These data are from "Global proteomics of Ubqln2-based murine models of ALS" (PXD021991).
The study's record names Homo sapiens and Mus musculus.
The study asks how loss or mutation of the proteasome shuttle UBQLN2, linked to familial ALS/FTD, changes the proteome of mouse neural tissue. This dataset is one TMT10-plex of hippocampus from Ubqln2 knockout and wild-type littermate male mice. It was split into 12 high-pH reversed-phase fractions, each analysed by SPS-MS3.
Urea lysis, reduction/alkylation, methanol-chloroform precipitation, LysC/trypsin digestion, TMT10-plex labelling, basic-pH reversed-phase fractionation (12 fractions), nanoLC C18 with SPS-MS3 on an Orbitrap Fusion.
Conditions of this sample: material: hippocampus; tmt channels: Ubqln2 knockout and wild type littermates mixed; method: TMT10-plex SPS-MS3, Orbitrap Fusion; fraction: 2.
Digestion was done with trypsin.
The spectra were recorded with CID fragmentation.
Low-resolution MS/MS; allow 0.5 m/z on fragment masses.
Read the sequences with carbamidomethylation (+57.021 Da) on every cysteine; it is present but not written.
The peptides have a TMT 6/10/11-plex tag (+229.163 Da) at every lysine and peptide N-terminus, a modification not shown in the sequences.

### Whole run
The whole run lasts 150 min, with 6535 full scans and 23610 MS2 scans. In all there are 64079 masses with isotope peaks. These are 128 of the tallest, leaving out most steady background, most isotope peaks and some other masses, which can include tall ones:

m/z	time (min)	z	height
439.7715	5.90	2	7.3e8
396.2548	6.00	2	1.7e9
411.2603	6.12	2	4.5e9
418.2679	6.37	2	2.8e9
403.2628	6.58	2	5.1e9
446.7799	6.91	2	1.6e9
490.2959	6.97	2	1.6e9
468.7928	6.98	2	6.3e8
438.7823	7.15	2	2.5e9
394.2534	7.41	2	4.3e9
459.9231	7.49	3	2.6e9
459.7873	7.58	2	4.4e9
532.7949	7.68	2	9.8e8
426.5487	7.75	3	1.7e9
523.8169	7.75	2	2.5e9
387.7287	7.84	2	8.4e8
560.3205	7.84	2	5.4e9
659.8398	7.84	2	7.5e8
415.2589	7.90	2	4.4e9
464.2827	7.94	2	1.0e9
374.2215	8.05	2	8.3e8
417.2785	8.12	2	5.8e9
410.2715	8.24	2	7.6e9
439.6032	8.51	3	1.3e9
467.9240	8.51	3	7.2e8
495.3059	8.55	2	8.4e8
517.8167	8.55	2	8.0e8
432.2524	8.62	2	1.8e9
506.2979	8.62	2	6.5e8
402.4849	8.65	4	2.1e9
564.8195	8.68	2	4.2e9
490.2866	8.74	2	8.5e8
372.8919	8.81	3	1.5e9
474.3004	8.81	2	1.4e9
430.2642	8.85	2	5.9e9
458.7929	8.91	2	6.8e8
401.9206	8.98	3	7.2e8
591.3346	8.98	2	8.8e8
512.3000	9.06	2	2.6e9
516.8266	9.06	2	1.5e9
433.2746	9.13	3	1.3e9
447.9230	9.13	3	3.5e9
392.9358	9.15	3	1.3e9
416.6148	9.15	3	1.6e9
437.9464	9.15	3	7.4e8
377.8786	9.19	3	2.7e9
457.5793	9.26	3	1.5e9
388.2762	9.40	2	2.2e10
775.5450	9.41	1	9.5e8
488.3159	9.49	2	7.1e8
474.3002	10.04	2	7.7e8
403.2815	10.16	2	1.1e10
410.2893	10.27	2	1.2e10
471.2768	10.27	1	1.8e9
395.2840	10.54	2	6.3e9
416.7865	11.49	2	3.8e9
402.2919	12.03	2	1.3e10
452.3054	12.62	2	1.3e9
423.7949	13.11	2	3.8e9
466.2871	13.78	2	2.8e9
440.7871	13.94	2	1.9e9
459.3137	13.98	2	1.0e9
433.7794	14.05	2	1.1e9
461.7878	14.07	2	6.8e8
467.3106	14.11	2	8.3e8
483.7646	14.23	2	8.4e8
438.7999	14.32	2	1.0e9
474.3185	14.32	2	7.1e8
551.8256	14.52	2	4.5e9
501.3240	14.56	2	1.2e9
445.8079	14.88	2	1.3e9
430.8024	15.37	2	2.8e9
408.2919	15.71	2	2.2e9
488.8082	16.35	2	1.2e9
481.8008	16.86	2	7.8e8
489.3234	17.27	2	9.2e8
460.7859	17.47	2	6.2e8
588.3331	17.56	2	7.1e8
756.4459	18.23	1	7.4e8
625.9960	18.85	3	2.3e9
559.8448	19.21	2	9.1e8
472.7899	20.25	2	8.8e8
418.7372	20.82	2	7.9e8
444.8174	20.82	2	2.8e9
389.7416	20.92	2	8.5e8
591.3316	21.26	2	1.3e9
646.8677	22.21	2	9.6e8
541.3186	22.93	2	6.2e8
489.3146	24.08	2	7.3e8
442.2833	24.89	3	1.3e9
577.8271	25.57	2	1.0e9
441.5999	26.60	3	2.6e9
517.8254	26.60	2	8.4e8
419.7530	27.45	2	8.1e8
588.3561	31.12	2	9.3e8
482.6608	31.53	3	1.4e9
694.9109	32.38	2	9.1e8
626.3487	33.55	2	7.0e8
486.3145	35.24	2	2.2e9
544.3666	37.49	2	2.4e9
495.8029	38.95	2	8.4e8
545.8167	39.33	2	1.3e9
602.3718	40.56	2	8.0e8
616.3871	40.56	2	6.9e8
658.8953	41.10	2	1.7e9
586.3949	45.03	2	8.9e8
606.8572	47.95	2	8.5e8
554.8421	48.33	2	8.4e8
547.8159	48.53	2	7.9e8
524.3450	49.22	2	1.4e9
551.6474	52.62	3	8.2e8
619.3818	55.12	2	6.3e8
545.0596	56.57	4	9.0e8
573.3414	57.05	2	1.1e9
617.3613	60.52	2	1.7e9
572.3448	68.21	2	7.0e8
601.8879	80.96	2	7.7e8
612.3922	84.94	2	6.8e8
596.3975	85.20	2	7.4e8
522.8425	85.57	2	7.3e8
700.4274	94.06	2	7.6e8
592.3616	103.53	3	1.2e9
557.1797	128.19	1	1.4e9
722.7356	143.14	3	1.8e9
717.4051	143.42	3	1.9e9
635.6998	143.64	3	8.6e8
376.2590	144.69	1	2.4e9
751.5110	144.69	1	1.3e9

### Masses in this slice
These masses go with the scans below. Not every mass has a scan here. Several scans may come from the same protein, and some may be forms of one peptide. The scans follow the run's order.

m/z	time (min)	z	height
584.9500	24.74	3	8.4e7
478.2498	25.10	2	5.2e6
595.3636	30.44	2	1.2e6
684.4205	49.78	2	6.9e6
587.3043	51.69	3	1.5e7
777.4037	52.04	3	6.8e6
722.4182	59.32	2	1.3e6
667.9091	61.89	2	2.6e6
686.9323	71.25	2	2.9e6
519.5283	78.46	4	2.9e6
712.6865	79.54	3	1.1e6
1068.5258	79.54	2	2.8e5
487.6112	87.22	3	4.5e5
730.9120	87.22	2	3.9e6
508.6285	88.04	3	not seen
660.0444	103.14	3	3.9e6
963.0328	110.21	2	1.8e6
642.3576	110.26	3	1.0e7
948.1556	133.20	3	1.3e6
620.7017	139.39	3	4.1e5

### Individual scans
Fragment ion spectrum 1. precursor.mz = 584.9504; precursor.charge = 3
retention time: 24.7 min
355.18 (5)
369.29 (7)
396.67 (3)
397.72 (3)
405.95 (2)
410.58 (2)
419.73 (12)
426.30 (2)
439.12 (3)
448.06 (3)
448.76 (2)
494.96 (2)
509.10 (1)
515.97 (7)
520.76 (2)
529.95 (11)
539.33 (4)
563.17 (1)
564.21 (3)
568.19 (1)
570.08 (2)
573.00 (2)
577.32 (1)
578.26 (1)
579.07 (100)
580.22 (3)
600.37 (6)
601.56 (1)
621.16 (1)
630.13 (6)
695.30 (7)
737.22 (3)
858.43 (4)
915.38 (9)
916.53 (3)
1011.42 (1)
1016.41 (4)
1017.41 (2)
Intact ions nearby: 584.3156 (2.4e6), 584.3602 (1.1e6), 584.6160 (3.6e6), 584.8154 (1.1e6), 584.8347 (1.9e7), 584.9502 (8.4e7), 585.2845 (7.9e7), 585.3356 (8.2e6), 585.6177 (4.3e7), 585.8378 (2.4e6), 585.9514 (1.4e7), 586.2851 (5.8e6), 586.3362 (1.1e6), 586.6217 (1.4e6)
Ions assigned: 579.07 = prec-H2O^3; 419.73 = b6^2; 529.95 = b8^2; 915.38 = y7; 369.29 = b5^2; 695.30 = y5; 630.13 = b10^2; 600.37 = b4; 1016.41 = y8; 858.43 = y6; 916.53 = y7 isotope; 564.21 = y4-H2O; 520.76 = b8-H2O^2; 1017.41 = y8 isotope; 601.56 = b4 isotope
Sequence: ELAGHTGYLSCCR (98%)

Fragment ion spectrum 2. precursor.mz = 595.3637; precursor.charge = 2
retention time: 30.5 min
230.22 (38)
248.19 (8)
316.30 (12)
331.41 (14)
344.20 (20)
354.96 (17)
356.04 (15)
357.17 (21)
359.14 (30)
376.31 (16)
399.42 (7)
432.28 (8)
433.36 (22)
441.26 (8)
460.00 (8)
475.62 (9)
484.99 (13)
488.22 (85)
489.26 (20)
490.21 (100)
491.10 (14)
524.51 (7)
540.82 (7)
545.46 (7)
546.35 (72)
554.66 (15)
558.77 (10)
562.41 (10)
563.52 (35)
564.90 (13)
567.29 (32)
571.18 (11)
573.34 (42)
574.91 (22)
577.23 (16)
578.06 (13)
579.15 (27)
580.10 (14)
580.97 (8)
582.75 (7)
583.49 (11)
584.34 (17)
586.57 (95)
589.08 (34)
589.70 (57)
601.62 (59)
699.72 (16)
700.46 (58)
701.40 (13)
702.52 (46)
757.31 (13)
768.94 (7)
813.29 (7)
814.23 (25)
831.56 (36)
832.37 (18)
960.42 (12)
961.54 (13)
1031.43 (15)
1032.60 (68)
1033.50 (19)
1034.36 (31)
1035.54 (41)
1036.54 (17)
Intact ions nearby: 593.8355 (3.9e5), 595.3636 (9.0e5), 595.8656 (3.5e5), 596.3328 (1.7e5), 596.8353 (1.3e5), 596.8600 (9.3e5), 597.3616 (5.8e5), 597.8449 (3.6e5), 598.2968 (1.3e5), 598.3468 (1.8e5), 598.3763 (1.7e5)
Ions assigned: 490.21 = y3; 586.57 = prec-H2O^2; 488.22 = b2; 601.62 = b3; 700.46 = b4; 589.70 = y4; 702.52 = y5; 573.34 = a3; 831.56 = y6; 359.14 = b1; 433.36 = y2; 489.26 = b2 isotope; 832.37 = y6 isotope; 376.31 = y1; 491.10 = y3 isotope; 331.41 = a1; 701.40 = b4 isotope; 757.31 = b5; 583.49 = b3-H2O
Sequence: EELVGGK (99%)

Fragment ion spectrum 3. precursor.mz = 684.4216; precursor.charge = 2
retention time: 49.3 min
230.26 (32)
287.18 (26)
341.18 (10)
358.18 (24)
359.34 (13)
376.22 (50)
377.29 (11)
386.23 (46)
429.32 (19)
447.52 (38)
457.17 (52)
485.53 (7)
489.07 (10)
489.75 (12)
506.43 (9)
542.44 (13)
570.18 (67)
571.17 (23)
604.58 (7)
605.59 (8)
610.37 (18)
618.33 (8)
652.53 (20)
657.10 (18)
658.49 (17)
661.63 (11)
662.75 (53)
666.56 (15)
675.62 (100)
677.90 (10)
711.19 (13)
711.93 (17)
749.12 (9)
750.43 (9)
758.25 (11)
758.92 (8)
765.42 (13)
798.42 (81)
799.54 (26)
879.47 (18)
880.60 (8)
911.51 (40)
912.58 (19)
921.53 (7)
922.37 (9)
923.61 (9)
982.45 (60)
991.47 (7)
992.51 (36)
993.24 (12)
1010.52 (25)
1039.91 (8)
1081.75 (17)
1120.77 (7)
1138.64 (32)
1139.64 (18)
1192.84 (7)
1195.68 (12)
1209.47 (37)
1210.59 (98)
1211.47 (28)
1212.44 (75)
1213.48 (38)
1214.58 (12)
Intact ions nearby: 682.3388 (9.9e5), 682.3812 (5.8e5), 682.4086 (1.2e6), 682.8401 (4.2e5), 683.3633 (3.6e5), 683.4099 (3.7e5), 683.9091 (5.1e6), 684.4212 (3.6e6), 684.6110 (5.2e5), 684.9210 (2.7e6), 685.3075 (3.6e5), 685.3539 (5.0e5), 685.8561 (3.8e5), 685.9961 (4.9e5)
Ions assigned: 675.62 = prec-H2O^2; 798.42 = y5; 982.45 = y7; 457.17 = b3; 376.22 = y1; 386.23 = b2; 911.51 = y6; 992.51 = b8; 799.54 = y5 isotope; 287.18 = b1; 358.18 = a2 or y1-H2O; 429.32 = a3 or y2-H2O; 912.58 = y6 isotope; 610.37 = y3; 1081.75 = y8; 377.29 = y1 isotope; 921.53 = b7
Sequence: GVAISTYAK (99%)

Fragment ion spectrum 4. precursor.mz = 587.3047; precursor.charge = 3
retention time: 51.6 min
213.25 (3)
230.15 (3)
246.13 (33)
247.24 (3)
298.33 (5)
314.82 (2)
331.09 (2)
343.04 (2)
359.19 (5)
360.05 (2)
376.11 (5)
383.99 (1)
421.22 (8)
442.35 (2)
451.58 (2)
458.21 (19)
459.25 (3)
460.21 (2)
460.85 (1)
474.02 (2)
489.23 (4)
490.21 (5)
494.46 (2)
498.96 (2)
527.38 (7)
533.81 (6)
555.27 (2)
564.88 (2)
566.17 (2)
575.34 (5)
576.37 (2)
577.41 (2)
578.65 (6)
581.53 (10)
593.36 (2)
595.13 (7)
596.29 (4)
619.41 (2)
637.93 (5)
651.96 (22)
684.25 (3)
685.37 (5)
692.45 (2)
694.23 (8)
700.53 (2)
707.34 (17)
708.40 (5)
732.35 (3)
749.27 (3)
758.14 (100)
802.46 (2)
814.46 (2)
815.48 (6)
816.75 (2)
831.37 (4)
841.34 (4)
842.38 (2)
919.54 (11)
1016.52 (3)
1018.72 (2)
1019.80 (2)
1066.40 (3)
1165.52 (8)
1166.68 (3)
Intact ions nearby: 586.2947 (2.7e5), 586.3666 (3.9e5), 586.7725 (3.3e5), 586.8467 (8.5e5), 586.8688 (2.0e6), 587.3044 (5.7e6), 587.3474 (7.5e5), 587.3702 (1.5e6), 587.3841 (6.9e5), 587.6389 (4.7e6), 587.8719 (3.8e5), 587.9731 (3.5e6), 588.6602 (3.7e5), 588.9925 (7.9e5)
Ions assigned: 758.14 = b11^2; 246.13 = y2; 651.96 = b9^2; 458.21 = y4; 707.34 = b4; 919.54 = b6; 581.53 = prec-H2O^3; 694.23 = y6; 1165.52 = b8; 421.22 = y7^2; 527.38 = y9^2; 533.81 = b7^2; 708.40 = b4 isotope; 841.34 = y7; 1166.68 = b8 isotope; 1066.40 = b7; 459.25 = y4 isotope; 593.36 = b3; 343.04 = y3-H2O; 842.38 = y7 isotope
Sequence: TYVNPDFVHPDAR (99%)

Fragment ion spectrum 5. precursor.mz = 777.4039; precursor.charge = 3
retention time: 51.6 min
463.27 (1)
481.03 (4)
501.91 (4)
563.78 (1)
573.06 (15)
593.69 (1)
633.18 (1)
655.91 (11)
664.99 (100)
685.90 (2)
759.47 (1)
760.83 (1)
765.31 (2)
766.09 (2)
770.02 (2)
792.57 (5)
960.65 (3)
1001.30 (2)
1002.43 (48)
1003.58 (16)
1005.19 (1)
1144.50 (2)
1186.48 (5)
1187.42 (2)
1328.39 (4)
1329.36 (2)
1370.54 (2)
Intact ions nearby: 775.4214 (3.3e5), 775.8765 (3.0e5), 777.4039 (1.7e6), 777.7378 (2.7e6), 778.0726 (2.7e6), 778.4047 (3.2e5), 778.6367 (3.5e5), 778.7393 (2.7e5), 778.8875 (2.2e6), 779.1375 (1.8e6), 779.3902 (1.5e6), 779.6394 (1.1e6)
Ions assigned: 664.99 = y11^2; 1002.43 = b8; 1003.58 = b8 isotope; 573.06 = y9^2; 655.91 = y11-H2O^2; 1186.48 = b10; 1328.39 = y11; 481.03 = y7^2; 501.91 = b8^2; 960.65 = y7; 770.02 = y13^2; 1144.50 = y9; 1329.36 = y11 isotope; 1187.42 = b10 isotope; 1370.54 = b12
Sequence: M(+15.99)GPSSSPIPSPSPSPTDSK (90%)

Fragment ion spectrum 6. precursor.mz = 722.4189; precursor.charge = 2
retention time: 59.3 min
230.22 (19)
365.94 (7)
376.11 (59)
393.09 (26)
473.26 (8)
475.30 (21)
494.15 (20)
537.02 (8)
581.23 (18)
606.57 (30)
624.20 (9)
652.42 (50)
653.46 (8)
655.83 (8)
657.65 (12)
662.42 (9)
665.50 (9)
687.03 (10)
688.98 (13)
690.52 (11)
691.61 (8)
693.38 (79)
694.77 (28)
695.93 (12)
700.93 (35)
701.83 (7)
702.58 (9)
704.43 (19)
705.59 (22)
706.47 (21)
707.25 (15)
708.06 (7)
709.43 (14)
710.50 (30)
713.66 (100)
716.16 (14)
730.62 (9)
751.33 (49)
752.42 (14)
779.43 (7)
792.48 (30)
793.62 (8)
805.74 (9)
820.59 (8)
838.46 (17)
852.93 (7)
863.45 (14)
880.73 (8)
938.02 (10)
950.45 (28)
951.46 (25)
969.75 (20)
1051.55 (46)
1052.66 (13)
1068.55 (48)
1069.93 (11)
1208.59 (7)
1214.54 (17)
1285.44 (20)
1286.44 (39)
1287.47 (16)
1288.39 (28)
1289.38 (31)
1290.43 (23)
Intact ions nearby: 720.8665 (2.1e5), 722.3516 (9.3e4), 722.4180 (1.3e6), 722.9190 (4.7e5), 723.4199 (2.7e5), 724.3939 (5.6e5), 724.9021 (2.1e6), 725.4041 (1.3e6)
Ions assigned: 713.66 = prec-H2O^2; 693.38 = y4; 376.11 = y1; 652.42 = b4; 751.33 = b5; 1068.55 = b8; 1051.55 = y8; 792.48 = y5; 606.57 = y3; 950.45 = y7; 393.09 = b1; 475.30 = y2; 494.15 = b2; 581.23 = b3; 838.46 = b6; 863.45 = y6; 752.42 = b5 isotope; 1052.66 = y8 isotope; 653.46 = b4 isotope; 793.62 = y5 isotope; 820.59 = b6-H2O
Sequence: YTSAVSMVK (99%)

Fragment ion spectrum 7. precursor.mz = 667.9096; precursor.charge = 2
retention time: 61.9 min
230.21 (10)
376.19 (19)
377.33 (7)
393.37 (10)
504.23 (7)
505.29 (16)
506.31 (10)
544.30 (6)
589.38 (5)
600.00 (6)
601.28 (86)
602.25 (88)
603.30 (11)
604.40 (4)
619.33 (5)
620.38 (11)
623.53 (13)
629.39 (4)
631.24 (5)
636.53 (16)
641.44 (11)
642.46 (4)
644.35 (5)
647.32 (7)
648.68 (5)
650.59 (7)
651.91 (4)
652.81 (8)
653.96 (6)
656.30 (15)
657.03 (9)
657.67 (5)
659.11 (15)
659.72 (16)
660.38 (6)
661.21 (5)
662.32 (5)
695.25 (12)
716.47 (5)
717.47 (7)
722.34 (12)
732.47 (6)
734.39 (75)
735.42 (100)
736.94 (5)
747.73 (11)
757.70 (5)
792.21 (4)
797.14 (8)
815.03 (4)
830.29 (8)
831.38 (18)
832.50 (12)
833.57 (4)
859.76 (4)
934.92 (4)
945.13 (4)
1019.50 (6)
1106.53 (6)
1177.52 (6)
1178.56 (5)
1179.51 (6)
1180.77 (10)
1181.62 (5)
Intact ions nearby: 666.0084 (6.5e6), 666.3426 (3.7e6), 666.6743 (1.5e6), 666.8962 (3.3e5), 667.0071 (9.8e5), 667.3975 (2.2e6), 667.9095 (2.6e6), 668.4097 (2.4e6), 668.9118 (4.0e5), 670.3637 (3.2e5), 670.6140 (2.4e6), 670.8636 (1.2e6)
Ions assigned: 601.28 = y3; 734.39 = b4; 376.19 = y1; 831.38 = b5; 659.11 = prec-H2O^2; 832.50 = b5 isotope; 506.31 = b2; 393.37 = b1; 504.23 = y2; 377.33 = y1 isotope; 619.33 = b3
Sequence: YILDPQK (98%)

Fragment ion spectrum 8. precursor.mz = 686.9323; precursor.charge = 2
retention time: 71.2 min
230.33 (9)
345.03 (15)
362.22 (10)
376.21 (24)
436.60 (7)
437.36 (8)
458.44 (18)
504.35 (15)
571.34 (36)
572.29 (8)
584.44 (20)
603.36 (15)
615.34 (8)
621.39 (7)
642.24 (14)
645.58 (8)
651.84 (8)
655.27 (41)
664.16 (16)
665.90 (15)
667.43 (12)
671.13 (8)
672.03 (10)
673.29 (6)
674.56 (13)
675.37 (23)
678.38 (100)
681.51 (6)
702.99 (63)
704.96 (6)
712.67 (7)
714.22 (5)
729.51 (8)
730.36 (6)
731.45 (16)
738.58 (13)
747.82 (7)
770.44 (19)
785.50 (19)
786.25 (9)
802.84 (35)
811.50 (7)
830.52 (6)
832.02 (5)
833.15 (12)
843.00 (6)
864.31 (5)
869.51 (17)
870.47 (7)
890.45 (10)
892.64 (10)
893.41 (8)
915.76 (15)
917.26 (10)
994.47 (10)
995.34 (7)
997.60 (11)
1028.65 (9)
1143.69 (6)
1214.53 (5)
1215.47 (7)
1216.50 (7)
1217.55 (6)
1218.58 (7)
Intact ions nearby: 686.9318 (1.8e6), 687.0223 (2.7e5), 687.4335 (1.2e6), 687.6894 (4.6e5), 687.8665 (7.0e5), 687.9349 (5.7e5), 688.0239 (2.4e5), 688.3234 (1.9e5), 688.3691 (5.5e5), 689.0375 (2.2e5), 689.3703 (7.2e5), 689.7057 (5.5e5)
Ions assigned: 678.38 = prec-H2O^2; 571.34 = b3; 376.21 = y1; 785.50 = y5-NH3; 770.44 = b5; 458.44 = y6^2 or b2; 869.51 = b6; 731.45 = y4; 603.36 = y3; 504.35 = y2; 997.60 = b7; 1028.65 = y7; 572.29 = b3 isotope; 870.47 = b6 isotope
Sequence: DLLAQVQK (99%)

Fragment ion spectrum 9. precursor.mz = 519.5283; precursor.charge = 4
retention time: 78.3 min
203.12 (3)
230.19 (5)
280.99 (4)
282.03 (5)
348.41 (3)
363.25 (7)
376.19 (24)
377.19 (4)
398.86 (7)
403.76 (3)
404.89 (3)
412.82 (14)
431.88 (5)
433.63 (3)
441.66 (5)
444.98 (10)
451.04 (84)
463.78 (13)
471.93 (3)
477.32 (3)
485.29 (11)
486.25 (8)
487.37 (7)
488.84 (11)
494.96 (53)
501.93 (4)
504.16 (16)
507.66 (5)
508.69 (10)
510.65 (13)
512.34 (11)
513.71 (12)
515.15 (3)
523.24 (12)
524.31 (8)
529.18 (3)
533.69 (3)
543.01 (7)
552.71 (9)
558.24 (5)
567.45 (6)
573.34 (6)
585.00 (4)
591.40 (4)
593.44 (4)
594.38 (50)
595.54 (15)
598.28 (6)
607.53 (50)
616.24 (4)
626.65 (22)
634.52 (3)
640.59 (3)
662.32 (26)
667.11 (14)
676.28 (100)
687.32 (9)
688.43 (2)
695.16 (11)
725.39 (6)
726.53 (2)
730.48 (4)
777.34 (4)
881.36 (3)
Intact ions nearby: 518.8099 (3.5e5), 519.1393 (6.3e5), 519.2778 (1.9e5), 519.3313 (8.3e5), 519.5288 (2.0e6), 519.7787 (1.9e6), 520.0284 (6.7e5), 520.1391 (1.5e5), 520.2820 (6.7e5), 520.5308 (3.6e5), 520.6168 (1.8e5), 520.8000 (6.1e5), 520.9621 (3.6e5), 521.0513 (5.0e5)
Ions assigned: 676.28 = b10^2; 451.04 = b10^3; 494.96 = b11^3; 607.53 = b9^2; 594.38 = y3; 376.19 = y1; 626.65 = y8^2; 595.54 = y3 isotope; 412.82 = b6^2; 463.78 = y9^3; 523.24 = y2; 695.16 = y9^2; 552.71 = y7^2; 687.32 = b5; 725.39 = y4; 730.48 = y10^2; 616.24 = b4; 377.19 = y1 isotope; 726.53 = y4 isotope; 688.43 = b5 isotope
Sequence: NNGTAHFLEHMAFK (99%)

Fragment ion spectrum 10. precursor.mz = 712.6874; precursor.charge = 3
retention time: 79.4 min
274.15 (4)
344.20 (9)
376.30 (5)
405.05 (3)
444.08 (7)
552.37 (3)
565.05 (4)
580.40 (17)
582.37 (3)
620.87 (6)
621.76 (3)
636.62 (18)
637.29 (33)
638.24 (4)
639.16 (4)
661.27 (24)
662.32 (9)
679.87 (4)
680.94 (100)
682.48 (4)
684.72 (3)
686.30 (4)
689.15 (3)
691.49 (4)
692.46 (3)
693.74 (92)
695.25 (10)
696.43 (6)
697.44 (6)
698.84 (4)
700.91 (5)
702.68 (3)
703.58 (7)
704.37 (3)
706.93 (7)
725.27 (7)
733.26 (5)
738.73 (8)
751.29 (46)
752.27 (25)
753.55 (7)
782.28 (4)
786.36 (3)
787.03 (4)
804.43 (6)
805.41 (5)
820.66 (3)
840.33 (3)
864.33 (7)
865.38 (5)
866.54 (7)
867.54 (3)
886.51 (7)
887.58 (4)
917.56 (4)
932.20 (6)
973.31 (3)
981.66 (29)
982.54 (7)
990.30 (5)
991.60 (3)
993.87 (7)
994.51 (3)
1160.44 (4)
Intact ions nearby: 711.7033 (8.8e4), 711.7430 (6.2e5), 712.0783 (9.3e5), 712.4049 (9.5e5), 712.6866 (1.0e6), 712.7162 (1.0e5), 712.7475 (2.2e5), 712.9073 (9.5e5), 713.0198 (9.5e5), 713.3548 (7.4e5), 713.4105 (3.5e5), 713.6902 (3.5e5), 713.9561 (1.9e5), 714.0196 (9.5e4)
Ions assigned: 680.94 = y12-H2O^2; 693.74 = b11^2; 751.29 = y6; 637.29 = b10^2; 981.66 = b16^2; 752.27 = y6 isotope; 661.27 = b4; 580.40 = b9^2; 662.32 = b4 isotope; 344.20 = b1; 886.51 = b6; 864.33 = y7; 733.26 = y6-H2O; 887.58 = b6 isotope; 274.15 = y2; 786.36 = b13^2; 582.37 = y10^2
Sequence: NPGYPQSEGLLGECMVR (99%)

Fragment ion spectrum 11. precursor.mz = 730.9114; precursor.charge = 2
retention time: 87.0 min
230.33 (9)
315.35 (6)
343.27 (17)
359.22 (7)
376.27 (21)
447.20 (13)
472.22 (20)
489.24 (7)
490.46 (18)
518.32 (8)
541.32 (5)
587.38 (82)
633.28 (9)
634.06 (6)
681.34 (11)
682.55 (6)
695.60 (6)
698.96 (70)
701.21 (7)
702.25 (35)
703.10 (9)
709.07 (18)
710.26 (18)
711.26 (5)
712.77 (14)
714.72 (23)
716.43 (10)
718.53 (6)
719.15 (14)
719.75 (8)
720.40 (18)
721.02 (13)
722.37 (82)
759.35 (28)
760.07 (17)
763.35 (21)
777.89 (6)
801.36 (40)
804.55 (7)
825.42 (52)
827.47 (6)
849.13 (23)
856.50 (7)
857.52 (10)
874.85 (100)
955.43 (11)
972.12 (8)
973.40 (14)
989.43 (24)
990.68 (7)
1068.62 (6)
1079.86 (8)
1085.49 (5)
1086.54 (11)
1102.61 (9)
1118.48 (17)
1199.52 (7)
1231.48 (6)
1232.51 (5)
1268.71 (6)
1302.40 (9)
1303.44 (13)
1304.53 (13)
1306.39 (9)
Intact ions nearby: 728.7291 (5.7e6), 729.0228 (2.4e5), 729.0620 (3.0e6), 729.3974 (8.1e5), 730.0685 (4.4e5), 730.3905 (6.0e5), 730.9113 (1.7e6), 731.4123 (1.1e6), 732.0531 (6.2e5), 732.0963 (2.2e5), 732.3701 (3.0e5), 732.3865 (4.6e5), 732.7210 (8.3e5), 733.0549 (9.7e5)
Ions assigned: 587.38 = b3; 801.36 = b5; 702.25 = b4; 759.35 = y7; 989.43 = y9; 472.22 = b2; 1118.48 = y10; 343.27 = b1; 973.40 = b7; 955.43 = b7-H2O; 1086.54 = b8; 703.10 = b4 isotope; 1199.52 = b9; 856.50 = y8-H2O; 1068.62 = b8-H2O; 1268.71 = b10-H2O
Sequence: IEN(+0.98)DVATILSR (99%)

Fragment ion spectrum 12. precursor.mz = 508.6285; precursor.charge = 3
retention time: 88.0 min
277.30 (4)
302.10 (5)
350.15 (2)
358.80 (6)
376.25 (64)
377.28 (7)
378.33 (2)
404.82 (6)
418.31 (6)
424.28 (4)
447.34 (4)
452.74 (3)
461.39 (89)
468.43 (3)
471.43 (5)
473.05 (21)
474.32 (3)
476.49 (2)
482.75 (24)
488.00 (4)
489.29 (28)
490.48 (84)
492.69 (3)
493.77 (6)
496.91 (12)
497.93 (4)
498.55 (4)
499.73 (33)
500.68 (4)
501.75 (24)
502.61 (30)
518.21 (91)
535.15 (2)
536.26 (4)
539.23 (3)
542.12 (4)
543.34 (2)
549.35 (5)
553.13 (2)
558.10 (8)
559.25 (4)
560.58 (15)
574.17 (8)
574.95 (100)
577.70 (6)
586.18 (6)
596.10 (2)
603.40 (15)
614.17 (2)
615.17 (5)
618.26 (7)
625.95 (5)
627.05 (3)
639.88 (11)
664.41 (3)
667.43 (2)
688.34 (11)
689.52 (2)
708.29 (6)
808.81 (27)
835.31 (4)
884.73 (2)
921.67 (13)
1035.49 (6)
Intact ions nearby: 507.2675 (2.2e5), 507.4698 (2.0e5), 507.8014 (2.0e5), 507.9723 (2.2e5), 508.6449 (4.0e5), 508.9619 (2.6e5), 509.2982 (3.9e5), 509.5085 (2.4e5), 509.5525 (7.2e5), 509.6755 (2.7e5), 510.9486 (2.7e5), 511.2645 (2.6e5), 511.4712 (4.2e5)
Ions assigned: 574.95 = b8^2; 518.21 = b7^2; 376.25 = y1; 502.61 = prec-H2O^3; 489.29 = y2; 482.75 = b6^2; 560.58 = y3; 688.34 = b4; 377.28 = y1 isotope; 1035.49 = b7; 835.31 = b5
Sequence: SELEFEALK (85%); else M(+15.99)LSACNLLK (10%)
Different peptides fit this precursor.

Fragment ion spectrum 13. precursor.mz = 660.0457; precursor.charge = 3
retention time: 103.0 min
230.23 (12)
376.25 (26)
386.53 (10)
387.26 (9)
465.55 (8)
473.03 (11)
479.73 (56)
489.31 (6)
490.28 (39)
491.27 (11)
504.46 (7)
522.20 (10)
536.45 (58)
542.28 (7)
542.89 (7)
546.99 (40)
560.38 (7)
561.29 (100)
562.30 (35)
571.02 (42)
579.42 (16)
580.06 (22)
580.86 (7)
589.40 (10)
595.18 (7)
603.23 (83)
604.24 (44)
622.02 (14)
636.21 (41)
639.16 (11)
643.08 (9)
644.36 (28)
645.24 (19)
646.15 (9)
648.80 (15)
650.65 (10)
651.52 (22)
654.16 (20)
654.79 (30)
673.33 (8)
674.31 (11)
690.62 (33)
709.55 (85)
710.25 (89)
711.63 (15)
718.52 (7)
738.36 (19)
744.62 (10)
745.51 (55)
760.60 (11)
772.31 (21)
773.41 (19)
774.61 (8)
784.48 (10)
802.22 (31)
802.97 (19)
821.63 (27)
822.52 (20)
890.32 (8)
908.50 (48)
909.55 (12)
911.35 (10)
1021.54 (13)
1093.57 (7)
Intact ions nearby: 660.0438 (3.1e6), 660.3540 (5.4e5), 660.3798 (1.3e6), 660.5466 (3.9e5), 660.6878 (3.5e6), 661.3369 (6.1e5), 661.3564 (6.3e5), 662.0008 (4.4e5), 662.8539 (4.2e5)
Ions assigned: 561.29 = y3; 709.55 = b10^2; 603.23 = b8^2; 546.99 = b7^2; 490.28 = y2; 562.30 = y3 isotope; 802.22 = b12^2; 376.25 = y1; 654.16 = prec-H2O^3; 491.27 = y2 isotope; 387.26 = y5^2
Sequence: DRESFPMILVANK (90%)

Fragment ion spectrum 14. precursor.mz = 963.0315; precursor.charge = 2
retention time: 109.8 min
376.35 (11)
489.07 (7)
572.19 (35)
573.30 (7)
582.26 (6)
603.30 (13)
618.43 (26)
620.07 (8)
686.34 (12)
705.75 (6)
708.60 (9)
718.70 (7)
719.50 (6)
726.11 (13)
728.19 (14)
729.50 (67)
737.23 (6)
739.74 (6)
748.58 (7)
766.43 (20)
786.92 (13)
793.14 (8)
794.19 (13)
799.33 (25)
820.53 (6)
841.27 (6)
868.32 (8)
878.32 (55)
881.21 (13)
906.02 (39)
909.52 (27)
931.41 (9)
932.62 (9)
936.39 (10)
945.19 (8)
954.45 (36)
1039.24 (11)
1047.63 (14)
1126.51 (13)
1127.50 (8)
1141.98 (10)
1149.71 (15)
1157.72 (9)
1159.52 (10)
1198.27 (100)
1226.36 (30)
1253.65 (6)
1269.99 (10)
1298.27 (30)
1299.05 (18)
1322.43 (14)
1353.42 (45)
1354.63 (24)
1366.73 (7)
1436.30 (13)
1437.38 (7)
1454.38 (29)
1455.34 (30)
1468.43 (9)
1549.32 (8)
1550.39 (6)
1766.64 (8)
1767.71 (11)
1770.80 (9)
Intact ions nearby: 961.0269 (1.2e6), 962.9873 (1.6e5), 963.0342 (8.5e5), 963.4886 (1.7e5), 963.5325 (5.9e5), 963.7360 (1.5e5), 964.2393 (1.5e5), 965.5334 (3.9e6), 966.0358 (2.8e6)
Ions assigned: 1353.42 = y9; 572.19 = b4; 799.33 = b6; 766.43 = y4; 1322.43 = b10; 1126.51 = y7; 603.30 = y3; 686.34 = b5; 376.35 = y1; 1159.52 = b9; 931.41 = a7; 1468.43 = y10; 1127.50 = y7 isotope; 489.07 = y2; 573.30 = b4 isotope
Sequence: GGLDNICSIYNLK (99%)

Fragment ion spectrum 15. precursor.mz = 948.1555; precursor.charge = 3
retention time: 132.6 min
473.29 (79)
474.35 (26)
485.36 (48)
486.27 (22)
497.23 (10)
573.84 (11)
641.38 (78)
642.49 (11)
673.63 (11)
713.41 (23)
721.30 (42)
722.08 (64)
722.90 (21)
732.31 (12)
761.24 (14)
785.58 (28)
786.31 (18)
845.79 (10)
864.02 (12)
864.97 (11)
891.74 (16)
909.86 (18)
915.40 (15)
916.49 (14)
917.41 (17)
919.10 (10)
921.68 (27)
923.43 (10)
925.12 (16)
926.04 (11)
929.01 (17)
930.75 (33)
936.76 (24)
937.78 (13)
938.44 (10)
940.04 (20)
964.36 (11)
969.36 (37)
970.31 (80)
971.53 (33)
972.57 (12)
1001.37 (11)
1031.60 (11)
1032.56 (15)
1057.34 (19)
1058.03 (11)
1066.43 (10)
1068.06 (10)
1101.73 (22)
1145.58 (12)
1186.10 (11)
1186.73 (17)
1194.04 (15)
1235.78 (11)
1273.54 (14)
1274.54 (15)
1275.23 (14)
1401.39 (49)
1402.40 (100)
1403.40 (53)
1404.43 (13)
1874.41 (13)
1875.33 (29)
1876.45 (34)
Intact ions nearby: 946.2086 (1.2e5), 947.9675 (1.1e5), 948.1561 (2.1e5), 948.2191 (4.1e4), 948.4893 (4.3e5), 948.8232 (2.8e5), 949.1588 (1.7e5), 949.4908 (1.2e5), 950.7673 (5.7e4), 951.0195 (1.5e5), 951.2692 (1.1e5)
Ions assigned: 473.29 = y2; 641.38 = y4; 1401.39 = b10; 485.36 = y7^2; 721.30 = y12^2; 969.36 = y7; 785.58 = y13^2; 474.35 = y2 isotope; 1101.73 = b18^2; 1194.04 = y20^2; 1273.54 = b9; 864.02 = b14^2; 732.31 = b4; 642.49 = y4 isotope; 1031.60 = b7; 1066.43 = b17^2
Sequence: EPFELGELEQPNGGFPCAPAPK (90%)

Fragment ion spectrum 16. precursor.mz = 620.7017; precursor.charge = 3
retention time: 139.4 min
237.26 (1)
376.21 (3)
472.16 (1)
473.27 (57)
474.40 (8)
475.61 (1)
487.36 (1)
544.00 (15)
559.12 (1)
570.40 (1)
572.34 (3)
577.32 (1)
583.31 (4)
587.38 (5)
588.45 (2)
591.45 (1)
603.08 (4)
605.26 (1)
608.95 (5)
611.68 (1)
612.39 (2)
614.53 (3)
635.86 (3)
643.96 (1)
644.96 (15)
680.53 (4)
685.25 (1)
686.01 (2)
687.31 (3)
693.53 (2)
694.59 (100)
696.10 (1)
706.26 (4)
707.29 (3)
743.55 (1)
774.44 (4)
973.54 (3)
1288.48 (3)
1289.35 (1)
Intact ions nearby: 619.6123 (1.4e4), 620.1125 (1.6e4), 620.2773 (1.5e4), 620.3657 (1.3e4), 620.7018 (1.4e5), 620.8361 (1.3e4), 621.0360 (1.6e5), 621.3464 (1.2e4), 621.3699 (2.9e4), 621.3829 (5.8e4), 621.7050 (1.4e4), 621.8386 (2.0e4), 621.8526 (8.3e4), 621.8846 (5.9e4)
Ions assigned: 694.59 = b11^2; 473.27 = y2; 644.96 = b10^2; 544.00 = b8^2; 474.40 = y2 isotope; 587.38 = b9^2; 774.44 = y5; 706.26 = b4; 376.21 = y1; 973.54 = b7; 635.86 = b10-H2O^2; 572.34 = y3; 687.31 = y4; 577.32 = b3
Sequence: LFSEPGLLSDVPK (99%)

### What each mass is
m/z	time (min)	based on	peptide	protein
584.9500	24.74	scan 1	ELAGHTGYLSCCR	Gnb1
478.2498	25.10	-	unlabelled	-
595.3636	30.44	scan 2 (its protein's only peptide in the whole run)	EELVGGK	Map3k10 (rests on one peptide)
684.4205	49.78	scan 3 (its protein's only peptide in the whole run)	GVAISTYAK	Arhgap39 (rests on one peptide)
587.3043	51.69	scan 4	TYVNPDFVHPDAR	Prkcg
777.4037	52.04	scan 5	M(+15.99)GPSSSPIPSPSPSPTDSK	Prkcg
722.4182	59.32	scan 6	YTSAVSMVK	COQ10A
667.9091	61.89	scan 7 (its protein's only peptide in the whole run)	YILDPQK	Snrk (rests on one peptide)
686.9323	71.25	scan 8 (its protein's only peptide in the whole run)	DLLAQVQK	Cluap1 (rests on one peptide)
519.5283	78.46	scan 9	NNGTAHFLEHMAFK	Pmpcb
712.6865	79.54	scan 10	NPGYPQSEGLLGECMVR	Sh3gl1
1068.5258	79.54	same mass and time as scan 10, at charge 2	NPGYPQSEGLLGECMVR	Sh3gl1
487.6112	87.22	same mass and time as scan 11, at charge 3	IEN(+0.98)DVATILSR	Wasf1
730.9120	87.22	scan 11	IEN(+0.98)DVATILSR	Wasf1
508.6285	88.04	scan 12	SELEFEALK	-
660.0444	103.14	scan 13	DRESFPMILVANK	Mras
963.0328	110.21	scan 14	GGLDNICSIYNLK	Gnb1 (or a close relative)
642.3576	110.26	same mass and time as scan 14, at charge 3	GGLDNICSIYNLK	Gnb1 (or a close relative)
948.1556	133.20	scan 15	EPFELGELEQPNGGFPCAPAPK	Sh3gl1
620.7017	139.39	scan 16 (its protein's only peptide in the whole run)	LFSEPGLLSDVPK	Neurod2 (rests on one peptide)

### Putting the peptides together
- Scans 1 and 14: 2 peptides of Guanine nucleotide-binding protein G(I)/G(S)/G(T) subunit beta-1 (Gnb1, P62874). These scans cover residues 115-127 and 138-150 of its 340 residues. 1 of the peptides could also come from a close relative.
- Scans 4 and 5: 2 peptides of Protein kinase C gamma type (Prkcg, P63318). These scans cover residues 317-335 and 674-686 of its 697 residues.
- Scans 10 and 15: 2 peptides of Endophilin-A2 (Sh3gl1, Q62419). These scans cover residues 83-99 and 261-282 of its 368 residues.